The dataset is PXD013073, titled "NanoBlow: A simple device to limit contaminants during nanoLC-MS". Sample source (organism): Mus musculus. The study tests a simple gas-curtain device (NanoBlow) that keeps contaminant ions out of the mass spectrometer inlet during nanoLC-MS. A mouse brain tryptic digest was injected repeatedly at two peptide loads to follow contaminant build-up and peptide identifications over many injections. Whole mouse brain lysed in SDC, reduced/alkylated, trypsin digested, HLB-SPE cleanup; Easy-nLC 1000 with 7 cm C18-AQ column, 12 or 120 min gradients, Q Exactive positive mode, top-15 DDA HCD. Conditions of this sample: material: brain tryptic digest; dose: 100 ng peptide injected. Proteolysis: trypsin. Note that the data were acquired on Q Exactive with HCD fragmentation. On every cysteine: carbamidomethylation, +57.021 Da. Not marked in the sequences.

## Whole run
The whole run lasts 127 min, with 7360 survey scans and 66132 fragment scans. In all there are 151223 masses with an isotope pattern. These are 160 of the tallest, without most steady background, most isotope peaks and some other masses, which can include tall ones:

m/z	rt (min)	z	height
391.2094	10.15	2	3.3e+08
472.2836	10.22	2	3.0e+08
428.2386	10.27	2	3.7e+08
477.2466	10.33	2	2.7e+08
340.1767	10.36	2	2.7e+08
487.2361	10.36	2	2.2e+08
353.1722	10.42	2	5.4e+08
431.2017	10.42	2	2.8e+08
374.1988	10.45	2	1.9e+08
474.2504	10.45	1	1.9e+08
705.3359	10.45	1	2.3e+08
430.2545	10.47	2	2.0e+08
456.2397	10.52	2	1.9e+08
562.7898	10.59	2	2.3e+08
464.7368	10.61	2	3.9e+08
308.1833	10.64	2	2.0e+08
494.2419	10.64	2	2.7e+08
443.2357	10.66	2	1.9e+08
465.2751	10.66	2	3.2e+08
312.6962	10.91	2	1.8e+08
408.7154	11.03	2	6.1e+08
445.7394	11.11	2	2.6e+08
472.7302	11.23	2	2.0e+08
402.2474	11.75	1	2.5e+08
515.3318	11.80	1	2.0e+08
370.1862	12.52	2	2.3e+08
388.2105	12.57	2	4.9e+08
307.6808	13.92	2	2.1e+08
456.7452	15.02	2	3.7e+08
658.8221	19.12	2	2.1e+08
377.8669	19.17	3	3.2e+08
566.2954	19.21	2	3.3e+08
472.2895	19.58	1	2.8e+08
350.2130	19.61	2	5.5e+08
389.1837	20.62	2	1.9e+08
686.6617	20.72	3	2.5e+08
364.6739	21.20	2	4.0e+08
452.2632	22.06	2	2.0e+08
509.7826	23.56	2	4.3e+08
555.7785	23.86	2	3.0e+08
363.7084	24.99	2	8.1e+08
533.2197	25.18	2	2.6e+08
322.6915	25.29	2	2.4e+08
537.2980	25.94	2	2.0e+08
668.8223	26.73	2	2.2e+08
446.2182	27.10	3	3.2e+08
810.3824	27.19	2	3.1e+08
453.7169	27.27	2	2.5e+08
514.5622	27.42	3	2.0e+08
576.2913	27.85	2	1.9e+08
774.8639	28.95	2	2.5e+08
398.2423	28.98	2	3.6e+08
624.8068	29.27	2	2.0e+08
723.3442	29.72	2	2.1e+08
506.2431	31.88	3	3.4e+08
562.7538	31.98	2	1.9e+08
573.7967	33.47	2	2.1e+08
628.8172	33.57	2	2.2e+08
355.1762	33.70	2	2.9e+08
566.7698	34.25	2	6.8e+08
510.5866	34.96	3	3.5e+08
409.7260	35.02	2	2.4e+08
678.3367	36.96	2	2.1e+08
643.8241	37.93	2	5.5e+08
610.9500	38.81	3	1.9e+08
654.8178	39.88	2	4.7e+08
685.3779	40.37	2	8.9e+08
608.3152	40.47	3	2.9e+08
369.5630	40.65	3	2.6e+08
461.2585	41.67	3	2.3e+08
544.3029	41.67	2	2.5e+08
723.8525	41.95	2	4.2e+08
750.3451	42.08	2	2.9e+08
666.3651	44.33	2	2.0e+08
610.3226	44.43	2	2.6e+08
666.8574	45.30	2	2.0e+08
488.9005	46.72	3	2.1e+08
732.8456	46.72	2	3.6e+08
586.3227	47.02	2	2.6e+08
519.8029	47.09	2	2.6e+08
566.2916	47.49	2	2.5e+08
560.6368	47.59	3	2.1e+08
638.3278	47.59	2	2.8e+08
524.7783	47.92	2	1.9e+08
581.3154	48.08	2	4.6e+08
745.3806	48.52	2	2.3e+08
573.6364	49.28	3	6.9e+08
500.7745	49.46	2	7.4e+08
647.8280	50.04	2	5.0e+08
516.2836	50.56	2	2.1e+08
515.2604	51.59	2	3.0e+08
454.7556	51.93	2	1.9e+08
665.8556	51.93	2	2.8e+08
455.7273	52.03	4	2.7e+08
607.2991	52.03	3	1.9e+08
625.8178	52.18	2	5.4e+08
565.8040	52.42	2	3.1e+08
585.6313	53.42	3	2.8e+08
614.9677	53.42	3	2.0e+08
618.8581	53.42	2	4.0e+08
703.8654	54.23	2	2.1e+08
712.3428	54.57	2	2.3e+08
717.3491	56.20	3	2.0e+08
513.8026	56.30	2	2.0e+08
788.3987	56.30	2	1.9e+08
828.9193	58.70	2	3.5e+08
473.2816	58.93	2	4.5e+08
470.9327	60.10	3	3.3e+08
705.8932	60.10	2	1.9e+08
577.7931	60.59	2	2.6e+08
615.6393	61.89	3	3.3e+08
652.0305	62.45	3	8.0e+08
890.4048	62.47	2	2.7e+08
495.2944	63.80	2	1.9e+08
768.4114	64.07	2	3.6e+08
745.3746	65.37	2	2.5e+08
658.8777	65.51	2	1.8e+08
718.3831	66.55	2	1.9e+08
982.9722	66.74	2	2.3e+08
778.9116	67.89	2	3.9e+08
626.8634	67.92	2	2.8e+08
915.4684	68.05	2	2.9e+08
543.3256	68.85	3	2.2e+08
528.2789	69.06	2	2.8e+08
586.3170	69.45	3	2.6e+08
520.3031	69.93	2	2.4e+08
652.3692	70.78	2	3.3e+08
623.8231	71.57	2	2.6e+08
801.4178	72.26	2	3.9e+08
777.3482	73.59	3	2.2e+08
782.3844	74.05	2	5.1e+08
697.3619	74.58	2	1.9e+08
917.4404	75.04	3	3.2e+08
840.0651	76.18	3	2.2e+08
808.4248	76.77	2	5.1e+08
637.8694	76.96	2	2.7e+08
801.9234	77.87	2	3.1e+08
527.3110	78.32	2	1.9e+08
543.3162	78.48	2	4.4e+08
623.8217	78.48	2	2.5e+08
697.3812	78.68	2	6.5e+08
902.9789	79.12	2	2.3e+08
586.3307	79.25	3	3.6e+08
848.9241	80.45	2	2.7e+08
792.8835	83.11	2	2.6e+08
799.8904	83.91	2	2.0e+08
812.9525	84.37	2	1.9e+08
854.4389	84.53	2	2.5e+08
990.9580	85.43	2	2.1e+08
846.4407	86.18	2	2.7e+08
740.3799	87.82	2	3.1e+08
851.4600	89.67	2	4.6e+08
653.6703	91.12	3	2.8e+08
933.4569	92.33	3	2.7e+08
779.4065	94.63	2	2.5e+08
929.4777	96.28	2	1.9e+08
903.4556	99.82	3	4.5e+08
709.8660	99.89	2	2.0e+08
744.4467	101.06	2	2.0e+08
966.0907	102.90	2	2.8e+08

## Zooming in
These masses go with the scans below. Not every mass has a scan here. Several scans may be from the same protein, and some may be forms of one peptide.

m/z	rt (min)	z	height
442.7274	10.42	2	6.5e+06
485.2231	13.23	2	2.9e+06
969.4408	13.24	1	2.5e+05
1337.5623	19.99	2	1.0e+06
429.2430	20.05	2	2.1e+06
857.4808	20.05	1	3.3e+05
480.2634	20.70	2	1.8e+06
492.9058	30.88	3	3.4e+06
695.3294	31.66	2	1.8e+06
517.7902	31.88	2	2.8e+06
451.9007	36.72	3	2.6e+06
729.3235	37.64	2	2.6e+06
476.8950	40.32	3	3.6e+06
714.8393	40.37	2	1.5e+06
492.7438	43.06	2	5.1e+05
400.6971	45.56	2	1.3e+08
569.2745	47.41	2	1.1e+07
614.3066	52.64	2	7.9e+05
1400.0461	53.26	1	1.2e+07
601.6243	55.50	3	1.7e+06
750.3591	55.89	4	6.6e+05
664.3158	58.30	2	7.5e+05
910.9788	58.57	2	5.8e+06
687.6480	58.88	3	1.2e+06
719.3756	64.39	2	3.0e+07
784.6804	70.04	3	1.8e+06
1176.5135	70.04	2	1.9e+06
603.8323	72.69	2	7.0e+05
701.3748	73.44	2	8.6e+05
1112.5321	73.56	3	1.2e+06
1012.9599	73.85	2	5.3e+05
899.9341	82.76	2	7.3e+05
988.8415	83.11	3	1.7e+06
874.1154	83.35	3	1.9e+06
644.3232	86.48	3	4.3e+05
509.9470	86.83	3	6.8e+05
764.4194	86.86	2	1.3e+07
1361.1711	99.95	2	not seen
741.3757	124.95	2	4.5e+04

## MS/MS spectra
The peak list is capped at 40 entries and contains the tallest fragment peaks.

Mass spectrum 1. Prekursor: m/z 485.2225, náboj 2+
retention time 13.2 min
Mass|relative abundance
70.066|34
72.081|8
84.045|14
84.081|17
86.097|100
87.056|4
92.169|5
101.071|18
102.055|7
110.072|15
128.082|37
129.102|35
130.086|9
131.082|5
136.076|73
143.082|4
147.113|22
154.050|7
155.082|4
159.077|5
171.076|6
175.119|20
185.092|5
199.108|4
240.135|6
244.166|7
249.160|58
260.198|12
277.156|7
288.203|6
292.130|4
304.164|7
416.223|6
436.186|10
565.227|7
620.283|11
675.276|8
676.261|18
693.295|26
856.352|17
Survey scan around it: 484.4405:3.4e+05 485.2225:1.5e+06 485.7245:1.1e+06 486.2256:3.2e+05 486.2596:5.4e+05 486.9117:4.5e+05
Possible sequences:
  LYQECEK	99%
Protein: Heat shock 70 kDa protein 4L (Hspa4l, P48722)
Identified fragments: 86.097 = immonium L/I; 136.076 = immonium Y; 249.160 = a2; 129.102 = y1-H2O; 693.295 = y5; 147.113 = y1; 676.261 = y5-NH3; 101.071 = immonium Q; 84.081 = immonium K-NH3; 856.352 = y6; 84.045 = immonium E-H2O; 436.186 = y3; 130.086 = y1-NH3; 675.276 = y5-H2O; 277.156 = b2; 102.055 = immonium E; 565.227 = y4; 292.130 = internal YQ

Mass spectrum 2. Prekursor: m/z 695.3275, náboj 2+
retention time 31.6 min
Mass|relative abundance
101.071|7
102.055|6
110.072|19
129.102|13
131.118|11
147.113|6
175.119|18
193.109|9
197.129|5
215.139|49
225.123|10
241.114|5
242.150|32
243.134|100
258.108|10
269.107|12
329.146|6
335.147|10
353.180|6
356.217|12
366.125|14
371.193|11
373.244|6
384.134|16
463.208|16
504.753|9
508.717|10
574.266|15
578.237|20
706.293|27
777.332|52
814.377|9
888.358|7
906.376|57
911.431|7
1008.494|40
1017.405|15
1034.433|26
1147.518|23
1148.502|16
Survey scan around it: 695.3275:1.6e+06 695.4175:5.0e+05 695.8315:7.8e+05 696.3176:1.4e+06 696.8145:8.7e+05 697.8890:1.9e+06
Possible sequences:
  LELQEAQDQCR	99%
Protein: CAP-Gly domain-containing linker protein 2 (Clip2, Q9Z0H8)
Identified fragments: 243.134 = b2; 906.376 = y7; 777.332 = y6; 215.139 = a2; 242.150 = internal LQ; 706.293 = y5; 1034.433 = y8; 1147.518 = y9; 578.237 = y4; 175.119 = y1; 463.208 = y3; 1017.405 = y8-NH3; 574.266 = y9 2+; 356.217 = b3; 371.193 = internal ELQ; 508.717 = y8-H2O 2+; 335.147 = y2; 225.123 = b2-H2O; 258.108 = internal QE; 888.358 = y7-H2O; 101.071 = immonium Q; 329.146 = internal QEA; 353.180 = internal ELQ-H2O; 102.055 = immonium E

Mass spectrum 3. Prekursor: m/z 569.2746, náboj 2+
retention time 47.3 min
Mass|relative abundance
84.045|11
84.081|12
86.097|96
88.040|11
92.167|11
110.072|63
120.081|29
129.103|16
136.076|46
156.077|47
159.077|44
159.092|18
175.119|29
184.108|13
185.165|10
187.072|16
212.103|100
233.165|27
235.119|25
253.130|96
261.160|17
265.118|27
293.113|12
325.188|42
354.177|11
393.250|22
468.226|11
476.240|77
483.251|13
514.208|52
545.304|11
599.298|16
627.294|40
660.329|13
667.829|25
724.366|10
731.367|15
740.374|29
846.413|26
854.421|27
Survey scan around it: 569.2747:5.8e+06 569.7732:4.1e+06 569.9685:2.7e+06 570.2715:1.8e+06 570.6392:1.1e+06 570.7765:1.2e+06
Possible sequences:
  LFCGDVGQNK	45%
  IFCGDVGQNK	45%
I/L variants: identical fragment masses.
Protein: HHIP-like protein 1 (Hhipl1, Q14DK5) (or a close relative)
Identified fragments, taking the likeliest candidate: 86.097 = immonium L/I; 120.081 = immonium F; 233.165 = a2; 261.160 = b2; 129.103 = y1-H2O; 660.329 = y6; 84.081 = immonium K-NH3; 84.045 = immonium Q-NH3; 545.304 = y5; 88.040 = immonium D

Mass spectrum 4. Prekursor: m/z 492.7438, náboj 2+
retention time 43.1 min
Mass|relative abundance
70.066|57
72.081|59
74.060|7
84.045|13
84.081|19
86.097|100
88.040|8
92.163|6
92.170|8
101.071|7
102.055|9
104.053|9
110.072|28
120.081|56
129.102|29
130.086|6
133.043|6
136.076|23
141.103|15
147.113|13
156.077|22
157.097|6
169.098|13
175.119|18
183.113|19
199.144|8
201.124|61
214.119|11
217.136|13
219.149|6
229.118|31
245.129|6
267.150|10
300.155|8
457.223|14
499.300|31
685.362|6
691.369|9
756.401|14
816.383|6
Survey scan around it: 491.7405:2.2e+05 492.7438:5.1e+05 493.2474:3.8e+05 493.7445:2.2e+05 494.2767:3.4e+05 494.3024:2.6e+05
Possible sequences:
  APFEEIAAH	30%
Protein: Protein EFR3 homolog B (Efr3b, Q6ZQ18), if the peptide is right
Identified fragments: 86.097 = immonium L/I; 70.066 = immonium P; 120.081 = immonium F; 110.072 = immonium H; 156.077 = y1; 141.103 = a2; 457.223 = y8 2+; 169.098 = b2; 84.045 = immonium E-H2O; 102.055 = immonium E; 816.383 = y7

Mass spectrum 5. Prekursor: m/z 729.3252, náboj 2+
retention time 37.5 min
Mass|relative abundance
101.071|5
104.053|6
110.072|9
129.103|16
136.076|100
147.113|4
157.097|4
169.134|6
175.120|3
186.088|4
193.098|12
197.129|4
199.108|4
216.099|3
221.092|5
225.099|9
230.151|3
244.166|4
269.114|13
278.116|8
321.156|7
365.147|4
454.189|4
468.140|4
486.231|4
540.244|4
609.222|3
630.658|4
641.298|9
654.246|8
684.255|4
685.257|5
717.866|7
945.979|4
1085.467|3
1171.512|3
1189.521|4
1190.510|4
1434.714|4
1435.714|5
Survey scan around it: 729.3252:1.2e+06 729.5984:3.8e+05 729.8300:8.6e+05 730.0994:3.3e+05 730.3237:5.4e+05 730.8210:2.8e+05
Possible sequences:
  GVGSNAATSQMAGGYS	90%
Protein: Plasmolipin (Pllp, Q9DCU2)
Identified fragments: 136.076 = immonium Y; 129.103 = a2; 269.114 = y2; 193.098 = internal GY-CO; 641.298 = b8-NH3; 278.116 = internal GGY; 104.053 = immonium M; 101.071 = immonium Q; 221.092 = internal GY; 186.088 = internal NA; 486.231 = b6; 157.097 = b2; 365.147 = y4-H2O; 454.189 = y5; 1189.521 = b14; 540.244 = b7-NH3; 1171.512 = b14-H2O; 216.099 = internal SQ

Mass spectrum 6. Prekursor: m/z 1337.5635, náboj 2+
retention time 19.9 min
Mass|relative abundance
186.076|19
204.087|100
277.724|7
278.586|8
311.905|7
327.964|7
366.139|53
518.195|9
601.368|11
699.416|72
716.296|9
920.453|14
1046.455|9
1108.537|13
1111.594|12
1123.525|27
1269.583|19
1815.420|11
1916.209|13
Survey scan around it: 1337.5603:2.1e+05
Possible sequences: unassigned

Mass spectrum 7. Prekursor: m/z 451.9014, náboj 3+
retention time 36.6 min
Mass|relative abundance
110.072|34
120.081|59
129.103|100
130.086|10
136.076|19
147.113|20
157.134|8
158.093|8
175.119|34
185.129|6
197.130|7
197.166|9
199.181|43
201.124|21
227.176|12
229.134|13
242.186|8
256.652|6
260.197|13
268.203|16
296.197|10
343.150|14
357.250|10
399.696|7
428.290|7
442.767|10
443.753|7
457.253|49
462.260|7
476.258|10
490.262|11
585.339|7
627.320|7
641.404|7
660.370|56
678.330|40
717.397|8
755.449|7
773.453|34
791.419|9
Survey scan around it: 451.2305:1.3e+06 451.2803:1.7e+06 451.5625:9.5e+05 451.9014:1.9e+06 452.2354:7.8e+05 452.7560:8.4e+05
Possible sequences:
  LPEYSAHVPAGGR	90%
Protein: Capping protein inhibiting regulator of actin like (Cracdl, E9Q3M9)
Identified fragments: 457.253 = y5; 175.119 = y1; 110.072 = immonium H; 136.076 = immonium Y; 229.134 = y5 2+; 158.093 = y1-NH3; 399.696 = b7 2+

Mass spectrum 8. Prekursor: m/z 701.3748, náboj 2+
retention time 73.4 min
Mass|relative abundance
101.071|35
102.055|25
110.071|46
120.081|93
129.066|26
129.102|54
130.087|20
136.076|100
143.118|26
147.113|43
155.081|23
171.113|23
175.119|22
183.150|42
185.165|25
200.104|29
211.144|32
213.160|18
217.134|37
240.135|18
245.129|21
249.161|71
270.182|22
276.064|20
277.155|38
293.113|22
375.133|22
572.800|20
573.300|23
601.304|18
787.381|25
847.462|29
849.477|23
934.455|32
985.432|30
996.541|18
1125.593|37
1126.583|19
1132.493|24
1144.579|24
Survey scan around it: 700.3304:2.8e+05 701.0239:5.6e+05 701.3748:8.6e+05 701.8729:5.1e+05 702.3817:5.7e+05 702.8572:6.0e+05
Possible sequences:
  IYEFIQQSFVK	90%
Protein: Sodium channel protein type 1 subunit alpha (Scn1a, A2APX8)
Identified fragments: 136.076 = immonium Y; 120.081 = immonium F; 249.161 = a2; 129.102 = y1-H2O; 147.113 = y1; 277.155 = b2; 1125.593 = y9; 101.071 = immonium Q; 102.055 = immonium E; 849.477 = y7; 130.087 = y1-NH3

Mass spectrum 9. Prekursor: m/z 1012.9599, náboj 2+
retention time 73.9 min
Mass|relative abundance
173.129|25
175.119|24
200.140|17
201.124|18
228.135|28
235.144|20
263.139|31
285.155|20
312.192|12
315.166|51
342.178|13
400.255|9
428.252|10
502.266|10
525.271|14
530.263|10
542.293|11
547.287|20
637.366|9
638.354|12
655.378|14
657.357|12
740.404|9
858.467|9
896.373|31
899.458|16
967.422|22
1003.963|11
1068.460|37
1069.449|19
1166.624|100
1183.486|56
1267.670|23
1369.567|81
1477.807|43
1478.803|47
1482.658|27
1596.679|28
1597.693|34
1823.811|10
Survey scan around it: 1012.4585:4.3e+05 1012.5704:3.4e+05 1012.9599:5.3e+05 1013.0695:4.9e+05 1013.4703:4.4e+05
Possible sequences:
  TVNLNLWDTAGQEEYDR isolated at M+1	40%
Protein: Rho-related GTP-binding protein RhoG (Rhog, P84096), if the peptide is right
Identified fragments: 1369.567 = y11; 1183.486 = y10; 315.166 = b3; 1068.460 = y9; 1597.693 = y13 M+1; 896.373 = y7; 228.135 = internal NL; 1596.679 = y13; 1482.658 = y12; 173.129 = a2; 175.119 = y1; 967.422 = y8; 201.124 = b2; 200.140 = internal NL-CO; 525.271 = b5-NH3; 655.378 = b6; 342.178 = internal NLN; 638.354 = b6-NH3; 1003.963 = p-NH3 2+; 542.293 = b5; 428.252 = b4; 1823.811 = y15; 637.366 = b6-H2O; 400.255 = a4

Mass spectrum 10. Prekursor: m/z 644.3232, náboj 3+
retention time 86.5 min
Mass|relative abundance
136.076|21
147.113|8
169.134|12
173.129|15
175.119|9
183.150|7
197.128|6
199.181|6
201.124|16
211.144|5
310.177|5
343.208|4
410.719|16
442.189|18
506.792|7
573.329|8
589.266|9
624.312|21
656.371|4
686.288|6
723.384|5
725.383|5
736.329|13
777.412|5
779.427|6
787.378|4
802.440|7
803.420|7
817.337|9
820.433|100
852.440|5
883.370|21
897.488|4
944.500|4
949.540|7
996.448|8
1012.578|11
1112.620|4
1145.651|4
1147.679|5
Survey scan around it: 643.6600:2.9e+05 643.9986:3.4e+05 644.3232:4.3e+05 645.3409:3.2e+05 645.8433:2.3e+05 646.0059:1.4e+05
Possible sequences:
  GAHSGEFMYGLENLLYK isolated at M+2	85%
Protein: Intermembrane lipid transfer protein VPS13C (Vps13c, Q8BX70)
Identified fragments: 136.076 = immonium Y; 817.337 = b8; 147.113 = y1; 949.540 = y8; 779.427 = y6; 686.288 = b7; 310.177 = y2; 1112.620 = y9

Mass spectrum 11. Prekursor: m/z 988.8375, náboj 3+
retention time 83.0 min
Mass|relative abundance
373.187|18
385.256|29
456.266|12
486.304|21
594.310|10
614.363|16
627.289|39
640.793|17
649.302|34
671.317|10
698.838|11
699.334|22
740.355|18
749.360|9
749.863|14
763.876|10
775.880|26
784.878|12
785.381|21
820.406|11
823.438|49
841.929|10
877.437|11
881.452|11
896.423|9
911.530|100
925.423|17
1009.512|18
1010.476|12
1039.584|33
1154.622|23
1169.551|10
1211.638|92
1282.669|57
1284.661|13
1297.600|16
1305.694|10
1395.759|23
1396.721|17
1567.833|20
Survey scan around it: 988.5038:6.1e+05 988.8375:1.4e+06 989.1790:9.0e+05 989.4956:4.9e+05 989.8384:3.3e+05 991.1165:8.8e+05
Possible sequences:
  FGGEHVPNSPFQVTALAGDQPTVQTPLR isolated at M+1	90%
Protein: Filamin-A (Flna, Q8BTM8)
Identified fragments: 911.530 = y8; 1211.638 = y11; 1282.669 = y12; 627.289 = b6; 649.302 = b12 2+; 1039.584 = y9; 385.256 = y3; 775.880 = b15-H2O 2+; 1154.622 = y10; 1395.759 = y13; 699.334 = b13 2+ M+1; 785.381 = b15 2+ M+1; 486.304 = y4; 1567.833 = y15; 740.355 = b14-H2O 2+; 373.187 = internal PFQ; 925.423 = b9; 640.793 = b12-NH3 2+; 1297.600 = b12; 614.363 = y5; 749.863 = b14 2+ M+1; 784.878 = b15 2+; 456.266 = y8 2+; 698.838 = b13 2+; 1169.551 = b11; 671.317 = internal PNSPFQ; 749.360 = b14 2+

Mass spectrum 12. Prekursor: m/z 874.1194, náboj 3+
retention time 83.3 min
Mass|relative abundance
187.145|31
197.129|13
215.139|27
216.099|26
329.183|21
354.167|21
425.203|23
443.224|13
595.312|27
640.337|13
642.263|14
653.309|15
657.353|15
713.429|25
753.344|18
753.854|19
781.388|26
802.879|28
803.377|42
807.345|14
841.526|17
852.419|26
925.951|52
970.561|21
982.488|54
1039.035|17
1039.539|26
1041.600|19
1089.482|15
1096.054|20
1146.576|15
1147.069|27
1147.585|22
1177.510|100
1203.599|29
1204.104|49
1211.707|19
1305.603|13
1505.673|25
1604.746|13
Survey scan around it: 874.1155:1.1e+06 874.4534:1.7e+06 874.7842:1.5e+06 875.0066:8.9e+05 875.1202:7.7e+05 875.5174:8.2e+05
Possible sequences:
  LTNTNLLFVVAEKPLCSQCEAGR	99%
Protein: Voltage-dependent calcium channel subunit alpha-2/delta-2 (Cacna2d2, Q6PHS9)
Identified fragments: 1177.510 = y10; 982.488 = y17 2+; 925.951 = y16 2+; 1204.104 = y21 2+ M+1; 803.377 = y14 2+ M+1; 187.145 = a2; 1203.599 = y21 2+; 802.879 = y14 2+; 1147.069 = y20 2+ M+1; 215.139 = b2; 852.419 = y15 2+; 216.099 = internal TN; 1039.539 = y18 2+ M+1; 1505.673 = y13; 329.183 = b3; 1096.054 = y19 2+; 753.344 = y13 2+; 1039.035 = y18 2+; 657.353 = b6; 1146.576 = y20 2+; 653.309 = y11 2+; 807.345 = y7; 1604.746 = y14; 1305.603 = y11; 640.337 = b6-NH3; 443.224 = internal NTNL; 197.129 = b2-H2O

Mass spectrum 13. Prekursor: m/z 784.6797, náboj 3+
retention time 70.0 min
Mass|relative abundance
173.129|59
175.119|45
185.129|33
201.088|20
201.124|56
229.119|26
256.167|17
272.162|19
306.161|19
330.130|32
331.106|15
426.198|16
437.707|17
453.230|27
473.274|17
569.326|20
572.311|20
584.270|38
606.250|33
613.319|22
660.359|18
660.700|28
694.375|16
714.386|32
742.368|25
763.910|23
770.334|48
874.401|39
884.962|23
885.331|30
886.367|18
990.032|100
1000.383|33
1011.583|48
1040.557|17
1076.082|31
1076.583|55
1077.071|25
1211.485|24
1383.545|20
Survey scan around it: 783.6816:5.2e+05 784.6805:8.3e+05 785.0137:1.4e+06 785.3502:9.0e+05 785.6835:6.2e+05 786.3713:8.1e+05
Possible sequences:
  ALAEEVEVQDGPNDDGEMFMR	99%
Protein: Cytochrome c1, heme protein, mitochondrial (Cyc1, Q9D0M3)
Identified fragments: 770.334 = y6; 175.119 = y1; 584.270 = y4; 606.250 = y10 2+; 1000.383 = y8; 185.129 = b2; 330.130 = internal AEE; 453.230 = y3; 742.368 = b7; 1211.485 = y10; 613.319 = b6; 1383.545 = y12; 306.161 = y2; 256.167 = b3

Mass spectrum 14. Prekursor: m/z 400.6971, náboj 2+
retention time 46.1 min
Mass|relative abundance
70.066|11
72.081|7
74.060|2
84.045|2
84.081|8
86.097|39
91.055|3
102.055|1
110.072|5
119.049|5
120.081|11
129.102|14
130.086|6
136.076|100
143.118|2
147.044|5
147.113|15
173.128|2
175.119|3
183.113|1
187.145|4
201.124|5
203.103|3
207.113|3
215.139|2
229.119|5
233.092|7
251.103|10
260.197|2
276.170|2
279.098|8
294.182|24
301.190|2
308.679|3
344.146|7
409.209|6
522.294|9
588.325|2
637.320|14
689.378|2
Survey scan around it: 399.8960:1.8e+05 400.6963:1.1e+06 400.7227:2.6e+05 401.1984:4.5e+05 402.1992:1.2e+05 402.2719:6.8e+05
Possible sequences:
  YDLFVGS	25%
Protein: Calumenin (Calu, O35887), if the peptide is right
Identified fragments: 136.076 = immonium Y; 86.097 = immonium L/I; 637.320 = y6; 120.081 = immonium F; 251.103 = a2; 522.294 = y5; 279.098 = b2; 72.081 = immonium V; 409.209 = y4; 229.119 = internal DL; 201.124 = internal DL-CO

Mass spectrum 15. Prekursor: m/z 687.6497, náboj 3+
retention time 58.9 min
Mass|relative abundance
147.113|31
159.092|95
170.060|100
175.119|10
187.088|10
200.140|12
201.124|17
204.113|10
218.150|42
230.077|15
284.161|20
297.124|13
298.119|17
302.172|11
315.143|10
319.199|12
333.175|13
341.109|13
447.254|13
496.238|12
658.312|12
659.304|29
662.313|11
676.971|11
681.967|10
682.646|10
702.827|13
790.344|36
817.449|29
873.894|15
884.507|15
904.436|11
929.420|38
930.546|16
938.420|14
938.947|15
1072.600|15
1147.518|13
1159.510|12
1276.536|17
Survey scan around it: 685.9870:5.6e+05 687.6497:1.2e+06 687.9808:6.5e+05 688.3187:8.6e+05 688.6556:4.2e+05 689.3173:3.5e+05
Possible sequences:
  WQDNIKEEDIMYYDAK	99%
Protein: Voltage-dependent calcium channel subunit alpha-2/delta-2 (Cacna2d2, Q6PHS9)
Identified fragments: 159.092 = immonium W; 218.150 = y2; 929.420 = y15-NH3 2+; 790.344 = y6; 147.113 = y1; 659.304 = y5; 201.124 = y2-NH3; 1276.536 = y10; 298.119 = b2-NH3; 873.894 = y14 2+; 230.077 = internal DN; 333.175 = y3; 702.827 = y11 2+; 200.140 = y2-H2O; 496.238 = y4; 315.143 = b2; 681.967 = p-NH3 3+
Another precursor seems to contribute: TSLAALEQIQTAK [z=2] - 302.172 = b3; 319.199 = y3; 447.254 = y4; 1072.600 = y10

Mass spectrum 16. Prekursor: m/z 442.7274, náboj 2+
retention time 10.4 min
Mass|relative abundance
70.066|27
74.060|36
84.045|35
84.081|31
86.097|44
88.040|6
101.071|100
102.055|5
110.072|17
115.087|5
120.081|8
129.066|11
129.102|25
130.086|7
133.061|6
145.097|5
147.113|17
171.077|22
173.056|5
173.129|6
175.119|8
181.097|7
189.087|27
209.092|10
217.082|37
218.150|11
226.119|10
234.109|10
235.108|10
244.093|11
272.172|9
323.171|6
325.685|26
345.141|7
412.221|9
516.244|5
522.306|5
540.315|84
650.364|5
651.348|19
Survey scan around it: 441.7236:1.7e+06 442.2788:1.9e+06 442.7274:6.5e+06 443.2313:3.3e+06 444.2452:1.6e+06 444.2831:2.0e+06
Possible sequences:
  TDQPPQAK	99%
Protein: Heat shock 70 kDa protein 4 (Hspa4, Q61316)
Identified fragments: 101.071 = immonium Q; 540.315 = y5; 217.082 = b2; 74.060 = a1; 84.045 = immonium Q-NH3; 84.081 = immonium K-NH3; 70.066 = immonium P; 189.087 = a2; 129.102 = y1-H2O; 651.348 = y6-NH3; 147.113 = y1; 218.150 = y2; 130.086 = y1-NH3; 345.141 = b3; 88.040 = immonium D; 323.171 = internal QPP

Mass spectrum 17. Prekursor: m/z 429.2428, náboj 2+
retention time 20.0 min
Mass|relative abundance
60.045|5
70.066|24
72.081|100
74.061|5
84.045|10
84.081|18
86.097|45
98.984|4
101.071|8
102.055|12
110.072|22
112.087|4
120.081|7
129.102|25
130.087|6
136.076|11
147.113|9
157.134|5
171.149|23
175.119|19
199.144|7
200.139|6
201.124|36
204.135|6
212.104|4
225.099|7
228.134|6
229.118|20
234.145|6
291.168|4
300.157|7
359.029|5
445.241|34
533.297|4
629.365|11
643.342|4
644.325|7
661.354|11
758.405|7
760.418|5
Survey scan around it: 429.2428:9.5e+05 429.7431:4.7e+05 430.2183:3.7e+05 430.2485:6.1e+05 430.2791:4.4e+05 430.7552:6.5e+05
Possible sequences:
  VEAIPNSK	99%
Protein: Neutral amino acid transporter A (Slc1a4, O35874)
Identified fragments: 72.081 = immonium V; 86.097 = immonium L/I; 201.124 = a2; 445.241 = y4; 129.102 = y1-H2O; 70.066 = immonium P; 229.118 = b2; 84.081 = immonium K-NH3; 102.055 = immonium E; 629.365 = y6; 84.045 = immonium E-H2O; 147.113 = y1; 300.157 = b3; 758.405 = y7; 130.087 = y1-NH3; 234.145 = y2; 60.045 = immonium S; 212.104 = internal PN

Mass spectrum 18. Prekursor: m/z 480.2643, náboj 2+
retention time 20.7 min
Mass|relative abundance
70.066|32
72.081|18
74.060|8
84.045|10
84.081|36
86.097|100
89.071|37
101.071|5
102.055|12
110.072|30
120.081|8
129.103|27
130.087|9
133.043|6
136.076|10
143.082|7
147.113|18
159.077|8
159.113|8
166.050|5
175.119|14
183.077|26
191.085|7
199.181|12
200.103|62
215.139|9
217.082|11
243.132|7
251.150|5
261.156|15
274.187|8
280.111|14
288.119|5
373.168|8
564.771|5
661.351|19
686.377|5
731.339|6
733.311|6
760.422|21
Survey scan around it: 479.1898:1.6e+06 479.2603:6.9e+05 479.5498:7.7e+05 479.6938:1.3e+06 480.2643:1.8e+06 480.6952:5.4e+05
Possible sequences:
  AQVSALENK	99%
Protein: CAP-Gly domain-containing linker protein 2 (Clip2, Q9Z0H8)
Identified fragments: 86.097 = immonium L/I; 200.103 = b2; 84.081 = immonium K-NH3; 129.103 = y1-H2O; 183.077 = b2-NH3; 760.422 = y7; 661.351 = y6; 72.081 = immonium V; 147.113 = y1; 261.156 = y2; 102.055 = immonium E; 84.045 = immonium E-H2O; 215.139 = internal LE-CO; 130.087 = y1-NH3; 159.077 = internal SA; 243.132 = internal LE; 101.071 = immonium Q

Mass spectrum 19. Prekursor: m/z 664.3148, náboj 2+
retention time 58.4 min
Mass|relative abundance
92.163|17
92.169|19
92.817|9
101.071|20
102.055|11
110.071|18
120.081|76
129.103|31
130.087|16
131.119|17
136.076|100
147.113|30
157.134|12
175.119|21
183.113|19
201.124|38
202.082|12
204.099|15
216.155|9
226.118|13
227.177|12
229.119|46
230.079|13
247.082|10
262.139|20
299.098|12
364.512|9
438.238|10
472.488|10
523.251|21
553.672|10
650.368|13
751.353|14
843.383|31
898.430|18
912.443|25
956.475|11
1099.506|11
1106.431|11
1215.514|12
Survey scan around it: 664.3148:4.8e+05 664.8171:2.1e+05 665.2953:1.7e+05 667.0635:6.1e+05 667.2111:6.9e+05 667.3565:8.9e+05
Possible sequences:
  LDSNFEVNFDK	99%
Protein: Intermembrane lipid transfer protein VPS13C (Vps13c, Q8BX70)
Identified fragments: 120.081 = immonium F; 229.119 = b2; 201.124 = a2; 129.103 = y1-H2O; 147.113 = y1; 523.251 = y4; 262.139 = y2; 898.430 = y7; 130.087 = y1-NH3; 102.055 = immonium E; 1099.506 = y9

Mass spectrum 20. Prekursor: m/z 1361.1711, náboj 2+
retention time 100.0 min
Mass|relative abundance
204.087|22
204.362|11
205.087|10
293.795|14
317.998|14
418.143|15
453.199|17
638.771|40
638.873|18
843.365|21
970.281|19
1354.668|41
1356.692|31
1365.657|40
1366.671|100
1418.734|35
Possible sequences: no reliable match

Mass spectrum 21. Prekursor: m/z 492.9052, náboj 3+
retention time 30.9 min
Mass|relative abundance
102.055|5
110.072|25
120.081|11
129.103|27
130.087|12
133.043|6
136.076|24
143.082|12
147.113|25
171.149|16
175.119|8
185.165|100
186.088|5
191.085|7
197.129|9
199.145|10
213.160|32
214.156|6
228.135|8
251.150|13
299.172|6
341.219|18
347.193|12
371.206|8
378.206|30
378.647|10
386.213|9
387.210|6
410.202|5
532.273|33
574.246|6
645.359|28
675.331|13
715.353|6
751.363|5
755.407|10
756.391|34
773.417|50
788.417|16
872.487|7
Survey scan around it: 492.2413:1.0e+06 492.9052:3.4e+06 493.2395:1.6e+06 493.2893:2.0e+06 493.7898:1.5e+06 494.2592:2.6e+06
Possible sequences:
  VTGDDSMRMSHLK	60%
Protein: Filamin-A (Flna, Q8BTM8), if the peptide is right
Identified fragments: 129.103 = y1-H2O; 147.113 = y1; 110.072 = immonium H; 130.087 = y1-NH3; 386.213 = y6 2+

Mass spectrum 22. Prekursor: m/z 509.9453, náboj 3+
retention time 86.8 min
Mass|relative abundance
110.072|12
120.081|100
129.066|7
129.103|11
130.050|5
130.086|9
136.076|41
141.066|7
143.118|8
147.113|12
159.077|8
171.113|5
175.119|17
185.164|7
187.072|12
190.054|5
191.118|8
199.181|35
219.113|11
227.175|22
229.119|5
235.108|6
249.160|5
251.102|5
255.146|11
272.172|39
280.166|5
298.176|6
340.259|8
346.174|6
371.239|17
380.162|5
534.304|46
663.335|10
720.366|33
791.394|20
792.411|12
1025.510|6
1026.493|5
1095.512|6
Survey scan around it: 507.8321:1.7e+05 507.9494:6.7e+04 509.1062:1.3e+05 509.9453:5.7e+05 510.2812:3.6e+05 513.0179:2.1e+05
Possible sequences:
  LLIYSFAGEYVPR	99%
Protein: Tyrosine-protein phosphatase non-receptor type substrate 1 (Sirpa, P97797)
Identified fragments: 120.081 = immonium F; 534.304 = y4; 136.076 = immonium Y; 272.172 = y2; 199.181 = a2; 720.366 = y6; 227.175 = b2; 791.394 = y7; 371.239 = y3; 175.119 = y1; 187.072 = internal GE; 255.146 = y2-NH3; 219.113 = internal FA; 663.335 = y5; 159.077 = internal GE-CO; 340.259 = b3; 191.118 = internal FA-CO; 129.066 = internal AG; 235.108 = internal SF; 1025.510 = y9; 251.102 = internal YS

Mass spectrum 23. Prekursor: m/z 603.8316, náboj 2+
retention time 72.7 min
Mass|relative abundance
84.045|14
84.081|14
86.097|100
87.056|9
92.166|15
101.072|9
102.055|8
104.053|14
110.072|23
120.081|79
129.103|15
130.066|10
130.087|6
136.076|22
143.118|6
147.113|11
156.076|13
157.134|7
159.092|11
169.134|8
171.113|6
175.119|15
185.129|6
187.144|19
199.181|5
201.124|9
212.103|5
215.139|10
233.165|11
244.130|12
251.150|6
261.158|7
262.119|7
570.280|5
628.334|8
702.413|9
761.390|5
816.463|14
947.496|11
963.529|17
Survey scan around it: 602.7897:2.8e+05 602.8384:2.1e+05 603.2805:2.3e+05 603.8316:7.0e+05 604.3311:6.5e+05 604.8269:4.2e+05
Possible sequences:
  SGVFNVSELVR	90%
Protein: Nuclear factor 1 B-type (Nfib, P97863)
Identified fragments: 86.097 = immonium L/I; 120.081 = immonium F; 963.529 = y8; 175.119 = y1; 816.463 = y7; 84.045 = immonium E-H2O; 244.130 = b3; 702.413 = y6; 87.056 = immonium N; 102.055 = immonium E; 262.119 = internal FN

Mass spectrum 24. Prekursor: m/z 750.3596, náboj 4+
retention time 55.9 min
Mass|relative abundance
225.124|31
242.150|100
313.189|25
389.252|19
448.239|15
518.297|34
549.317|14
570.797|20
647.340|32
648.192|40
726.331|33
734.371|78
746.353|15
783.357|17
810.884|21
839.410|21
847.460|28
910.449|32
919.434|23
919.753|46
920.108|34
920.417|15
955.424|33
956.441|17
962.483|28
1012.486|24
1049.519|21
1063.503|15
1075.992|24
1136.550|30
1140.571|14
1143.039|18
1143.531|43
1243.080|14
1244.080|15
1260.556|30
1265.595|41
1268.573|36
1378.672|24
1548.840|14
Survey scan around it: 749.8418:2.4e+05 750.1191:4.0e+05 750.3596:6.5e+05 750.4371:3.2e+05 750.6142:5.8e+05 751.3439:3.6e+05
Possible sequences:
  LQAAESLCSAQ(deam)HSHVIESSDLSEETIR	75%
  LQAAESLCSAQHSHVIESSDLSEETIR isolated at M+1	15%
Deamidation and a 13C precursor both add about 1 Da.
Protein: CAP-Gly domain-containing linker protein 2 (Clip2, Q9Z0H8)
Identified fragments, taking the likeliest candidate: 242.150 = b2; 734.371 = y6; 919.753 = y25 3+; 1143.531 = y20 2+; 1265.595 = y11; 518.297 = y4; 647.340 = y5; 225.124 = b2-NH3; 1136.550 = y10; 847.460 = y7; 962.483 = y8; 313.189 = b3; 1378.672 = y12; 1049.519 = y9; 810.884 = b15 2+; 389.252 = y3; 1063.503 = y19 2+

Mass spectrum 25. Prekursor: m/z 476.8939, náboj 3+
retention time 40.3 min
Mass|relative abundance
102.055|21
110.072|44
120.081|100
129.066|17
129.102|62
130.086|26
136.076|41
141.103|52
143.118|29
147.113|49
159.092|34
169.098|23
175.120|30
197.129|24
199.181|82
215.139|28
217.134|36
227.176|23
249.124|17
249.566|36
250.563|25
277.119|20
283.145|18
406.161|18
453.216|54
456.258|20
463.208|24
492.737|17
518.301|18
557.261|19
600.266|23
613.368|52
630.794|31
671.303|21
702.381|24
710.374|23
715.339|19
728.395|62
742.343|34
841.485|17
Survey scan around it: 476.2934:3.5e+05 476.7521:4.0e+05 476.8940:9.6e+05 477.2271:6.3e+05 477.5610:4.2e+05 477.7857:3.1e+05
Possible sequences:
  APFEEIAAHCGAR	99%
Protein: Protein EFR3 homolog B (Efr3b, Q6ZQ18)
Identified fragments: 120.081 = immonium F; 453.216 = y12 3+; 141.103 = a2; 110.072 = immonium H; 742.343 = y7; 630.794 = y11 2+; 175.120 = y1; 463.208 = y4; 169.098 = b2; 600.266 = y5; 102.055 = immonium E; 671.303 = y6; 557.261 = y10 2+; 406.161 = internal FEE; 492.737 = y9 2+

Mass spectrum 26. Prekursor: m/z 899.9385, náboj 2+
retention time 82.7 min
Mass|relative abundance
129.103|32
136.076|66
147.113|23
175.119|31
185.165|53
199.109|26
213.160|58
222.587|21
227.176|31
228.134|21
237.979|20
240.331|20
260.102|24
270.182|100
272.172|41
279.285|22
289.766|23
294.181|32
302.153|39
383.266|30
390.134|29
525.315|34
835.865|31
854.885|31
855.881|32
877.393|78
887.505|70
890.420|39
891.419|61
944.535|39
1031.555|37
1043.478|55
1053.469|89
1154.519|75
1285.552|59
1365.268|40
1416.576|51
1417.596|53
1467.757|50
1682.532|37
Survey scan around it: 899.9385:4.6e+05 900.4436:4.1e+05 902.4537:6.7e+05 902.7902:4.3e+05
Possible sequences:
  VIGLMMTACDLCSVTK	90%
Protein: cAMP and cAMP-inhibited cGMP 3',5'-cyclic phosphodiesterase 10A (Pde10a, Q8CA95)
Identified fragments: 270.182 = b3; 1053.469 = y9; 1154.519 = y10; 891.419 = p-NH3 2+; 1285.552 = y11; 213.160 = b2; 185.165 = a2; 302.153 = internal GLM; 129.103 = y1-H2O; 383.266 = b4; 147.113 = y1

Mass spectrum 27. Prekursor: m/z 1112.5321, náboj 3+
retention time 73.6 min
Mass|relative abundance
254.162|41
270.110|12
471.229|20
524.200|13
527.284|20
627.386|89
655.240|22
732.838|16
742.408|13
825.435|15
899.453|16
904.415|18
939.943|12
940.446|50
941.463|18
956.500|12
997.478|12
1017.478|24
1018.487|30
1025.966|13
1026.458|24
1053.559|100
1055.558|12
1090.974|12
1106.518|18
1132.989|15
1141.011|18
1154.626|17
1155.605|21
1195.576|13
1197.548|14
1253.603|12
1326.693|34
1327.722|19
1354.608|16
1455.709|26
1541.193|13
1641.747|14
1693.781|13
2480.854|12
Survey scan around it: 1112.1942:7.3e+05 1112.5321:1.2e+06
Possible sequences: none found

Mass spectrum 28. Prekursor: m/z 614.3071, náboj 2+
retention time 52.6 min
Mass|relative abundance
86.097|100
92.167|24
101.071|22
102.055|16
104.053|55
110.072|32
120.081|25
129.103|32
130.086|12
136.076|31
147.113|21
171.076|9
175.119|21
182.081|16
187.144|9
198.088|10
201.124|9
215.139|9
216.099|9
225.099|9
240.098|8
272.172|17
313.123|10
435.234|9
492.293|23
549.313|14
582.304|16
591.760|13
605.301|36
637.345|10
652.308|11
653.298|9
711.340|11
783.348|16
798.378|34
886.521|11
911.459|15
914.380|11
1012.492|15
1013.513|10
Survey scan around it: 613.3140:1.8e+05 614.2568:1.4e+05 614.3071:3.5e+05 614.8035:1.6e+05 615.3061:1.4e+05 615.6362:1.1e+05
Possible sequences:
  QSTLSEFYPR	99%
Protein: V-type proton ATPase subunit B, brain isoform (Atp6v1b2, P62814)
Identified fragments: 86.097 = immonium L/I; 605.301 = p-H2O 2+; 798.378 = y6; 136.076 = immonium Y; 120.081 = immonium F; 101.071 = a1; 175.119 = y1; 272.172 = y2; 582.304 = y4; 102.055 = immonium E; 911.459 = y7; 711.340 = y5; 198.088 = b2-H2O; 435.234 = y3; 187.144 = internal TL-CO; 216.099 = b2; 215.139 = internal TL; 201.124 = internal LS

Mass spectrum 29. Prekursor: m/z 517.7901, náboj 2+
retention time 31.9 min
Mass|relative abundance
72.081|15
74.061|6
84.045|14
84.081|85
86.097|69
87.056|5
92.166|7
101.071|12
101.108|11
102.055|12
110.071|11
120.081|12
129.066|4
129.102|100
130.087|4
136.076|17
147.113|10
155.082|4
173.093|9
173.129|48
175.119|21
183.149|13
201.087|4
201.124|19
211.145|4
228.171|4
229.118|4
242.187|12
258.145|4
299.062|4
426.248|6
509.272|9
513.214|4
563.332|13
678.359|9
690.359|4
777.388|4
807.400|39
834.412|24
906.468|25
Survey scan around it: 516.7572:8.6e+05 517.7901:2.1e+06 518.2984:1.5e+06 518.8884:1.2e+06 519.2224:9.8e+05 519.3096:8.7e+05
Possible sequences:
  KVEDLQFR	99%
Protein: CAP-Gly domain-containing linker protein 2 (Clip2, Q9Z0H8) (or a close relative)
Identified fragments: 84.081 = immonium K-NH3; 86.097 = immonium L/I; 807.400 = y6; 906.468 = y7; 175.119 = y1; 72.081 = immonium V; 84.045 = immonium E-H2O; 563.332 = y4; 101.071 = immonium Q; 102.055 = immonium E; 120.081 = immonium F; 101.108 = a1; 509.272 = p-NH3 2+; 678.359 = y5; 228.171 = b2; 211.145 = b2-NH3

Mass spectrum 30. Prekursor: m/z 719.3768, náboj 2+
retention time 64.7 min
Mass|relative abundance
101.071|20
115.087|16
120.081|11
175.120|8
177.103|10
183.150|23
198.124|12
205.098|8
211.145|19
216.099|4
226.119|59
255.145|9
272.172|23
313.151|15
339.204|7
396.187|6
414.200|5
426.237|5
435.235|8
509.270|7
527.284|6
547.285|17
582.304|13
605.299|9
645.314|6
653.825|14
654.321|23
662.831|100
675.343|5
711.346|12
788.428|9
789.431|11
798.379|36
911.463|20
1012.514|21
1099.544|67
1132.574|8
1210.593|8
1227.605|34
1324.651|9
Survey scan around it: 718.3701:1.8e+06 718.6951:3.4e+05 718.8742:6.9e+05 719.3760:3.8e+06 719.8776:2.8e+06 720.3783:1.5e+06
Against scan 28, this peptide measures about 210.14 Da heavier. The peaks in common include scan 28's y1, y2, y3, y4, y5, y6 and y7. Shifted by that mass: that scan's b2 to 426.237 (b4 here).
Possible sequences:
  IPQSTLSEFYPR	99%
Protein: V-type proton ATPase subunit B, brain isoform (Atp6v1b2, P62814)
Identified fragments: 662.831 = y11 2+; 1099.544 = y9; 226.119 = internal PQ; 798.379 = y6; 1227.605 = y10; 272.172 = y2; 183.150 = a2; 654.321 = y11-NH3 2+; 1012.514 = y8; 101.071 = immonium Q; 911.463 = y7; 211.145 = b2; 313.151 = internal PQS; 653.825 = y11-H2O 2+; 582.304 = y4; 198.124 = internal PQ-CO; 711.346 = y5; 120.081 = immonium F; 605.299 = y10-H2O 2+; 1324.651 = y11; 255.145 = y2-NH3; 435.235 = y3; 175.120 = y1; 509.270 = b5-H2O; 339.204 = b3; 527.284 = b5; 426.237 = b4; 414.200 = internal PQST; 216.099 = internal QS

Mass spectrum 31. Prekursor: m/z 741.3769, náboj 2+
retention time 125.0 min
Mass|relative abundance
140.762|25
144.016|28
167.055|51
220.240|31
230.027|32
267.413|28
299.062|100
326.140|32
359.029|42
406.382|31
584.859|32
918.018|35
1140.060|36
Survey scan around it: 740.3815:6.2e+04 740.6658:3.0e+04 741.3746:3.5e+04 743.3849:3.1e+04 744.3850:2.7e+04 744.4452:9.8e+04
Possible sequences:
  STHEGRLEVYYK	60%
Protein: Neurotrypsin (Prss12, O08762), if the peptide is right
Identified fragments: 326.140 = b3

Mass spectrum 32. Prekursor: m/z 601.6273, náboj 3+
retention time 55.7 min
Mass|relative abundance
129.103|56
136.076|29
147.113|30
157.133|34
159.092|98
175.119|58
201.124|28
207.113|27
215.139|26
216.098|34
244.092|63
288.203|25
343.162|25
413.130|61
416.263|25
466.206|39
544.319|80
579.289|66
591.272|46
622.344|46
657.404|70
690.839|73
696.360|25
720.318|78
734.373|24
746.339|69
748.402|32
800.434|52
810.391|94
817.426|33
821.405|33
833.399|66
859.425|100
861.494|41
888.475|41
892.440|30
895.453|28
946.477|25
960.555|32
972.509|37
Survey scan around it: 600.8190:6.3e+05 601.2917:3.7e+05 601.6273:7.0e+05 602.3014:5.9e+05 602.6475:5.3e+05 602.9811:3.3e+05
Possible sequences:
  HNDVIPTMAQGVTEYK	90%
Protein: [Pyruvate dehydrogenase (acetyl-transferring)] kinase isozyme 1, mitochondrial (Pdk1, Q8BFP9)
Identified fragments: 579.289 = b5; 129.103 = y1-H2O; 466.206 = b4; 147.113 = y1; 136.076 = immonium Y; 895.453 = y8; 696.360 = y6

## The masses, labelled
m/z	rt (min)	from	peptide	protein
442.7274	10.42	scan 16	TDQPPQAK	Hspa4
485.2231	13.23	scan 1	LYQECEK	Hspa4l
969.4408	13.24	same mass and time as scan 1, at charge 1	LYQECEK	Hspa4l
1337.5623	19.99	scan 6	unlabelled	-
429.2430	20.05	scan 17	VEAIPNSK	Slc1a4
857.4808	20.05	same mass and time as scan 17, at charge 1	VEAIPNSK	Slc1a4
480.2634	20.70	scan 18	AQVSALENK	Clip2
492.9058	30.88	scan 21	VTGDDSMRMSHLK (uncertain)	Flna, if the peptide is right
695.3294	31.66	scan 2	LELQEAQDQCR	Clip2
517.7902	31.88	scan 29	KVEDLQFR	Clip2 (or a close relative)
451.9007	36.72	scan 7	LPEYSAHVPAGGR	Cracdl
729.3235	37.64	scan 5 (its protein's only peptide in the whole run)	GVGSNAATSQMAGGYS	Pllp (rests on one peptide)
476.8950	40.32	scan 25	APFEEIAAHCGAR	Efr3b
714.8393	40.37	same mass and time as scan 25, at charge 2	APFEEIAAHCGAR	Efr3b
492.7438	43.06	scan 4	APFEEIAAH (only a guess)	Efr3b, if the peptide is right
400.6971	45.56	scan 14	YDLFVGS (only a guess)	Calu, if the peptide is right
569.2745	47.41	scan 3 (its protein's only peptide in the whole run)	LFCGDVGQNK (I or L uncertain)	Hhipl1 (or a close relative) (rests on one peptide)
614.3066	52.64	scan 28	QSTLSEFYPR	Atp6v1b2
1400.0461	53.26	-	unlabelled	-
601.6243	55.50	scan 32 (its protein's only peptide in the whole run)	HNDVIPTMAQGVTEYK	Pdk1 (rests on one peptide)
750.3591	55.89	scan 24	LQAAESLCSAQ(deam)HSHVIESSDLSEETIR (uncertain)	Clip2
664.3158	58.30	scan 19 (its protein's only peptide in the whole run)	LDSNFEVNFDK	Vps13c (rests on one peptide)
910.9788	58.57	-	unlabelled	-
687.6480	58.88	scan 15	WQDNIKEEDIMYYDAK	Cacna2d2
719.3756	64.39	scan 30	IPQSTLSEFYPR	Atp6v1b2
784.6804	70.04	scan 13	ALAEEVEVQDGPNDDGEMFMR	Cyc1
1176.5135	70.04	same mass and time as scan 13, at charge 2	ALAEEVEVQDGPNDDGEMFMR	Cyc1
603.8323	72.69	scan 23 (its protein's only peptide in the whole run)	SGVFNVSELVR	Nfib (rests on one peptide)
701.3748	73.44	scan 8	IYEFIQQSFVK	Scn1a
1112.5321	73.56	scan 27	unlabelled	-
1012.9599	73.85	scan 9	TVNLNLWDTAGQEEYDR isolated at M+1 (only a guess)	Rhog, if the peptide is right
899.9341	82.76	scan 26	VIGLMMTACDLCSVTK	Pde10a
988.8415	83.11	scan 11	FGGEHVPNSPFQVTALAGDQPTVQTPLR isolated at M+1	Flna
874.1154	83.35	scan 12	LTNTNLLFVVAEKPLCSQCEAGR	Cacna2d2
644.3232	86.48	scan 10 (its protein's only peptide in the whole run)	GAHSGEFMYGLENLLYK isolated at M+2	Vps13c (rests on one peptide)
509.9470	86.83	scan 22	LLIYSFAGEYVPR	Sirpa
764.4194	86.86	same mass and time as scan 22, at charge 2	LLIYSFAGEYVPR	Sirpa
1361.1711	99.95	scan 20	unlabelled	-
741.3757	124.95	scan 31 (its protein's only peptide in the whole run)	STHEGRLEVYYK (uncertain)	Prss12, if the peptide is right (rests on one peptide)

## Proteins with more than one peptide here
- Scans 2, 18, 24 and 29: 4 peptides of CAP-Gly domain-containing linker protein 2 (Clip2, Q9Z0H8). These scans cover residues 442-449, 717-727, 795-821 and 852-860 of its 1047 residues. 1 of the peptides could also come from a close relative.
- Scans 10 and 19: 2 peptides of Intermembrane lipid transfer protein VPS13C (Vps13c, Q8BX70). These scans cover residues 129-145 and 3151-3161 of its 3748 residues.
- Scans 12 and 15: 2 peptides of Voltage-dependent calcium channel subunit alpha-2/delta-2 (Cacna2d2, Q6PHS9). These scans cover residues 153-168 and 1050-1072 of its 1154 residues.
- Scans 28 and 30: 2 peptides of V-type proton ATPase subunit B, brain isoform (Atp6v1b2, P62814). These scans cover residues 495-506 of its 511 residues.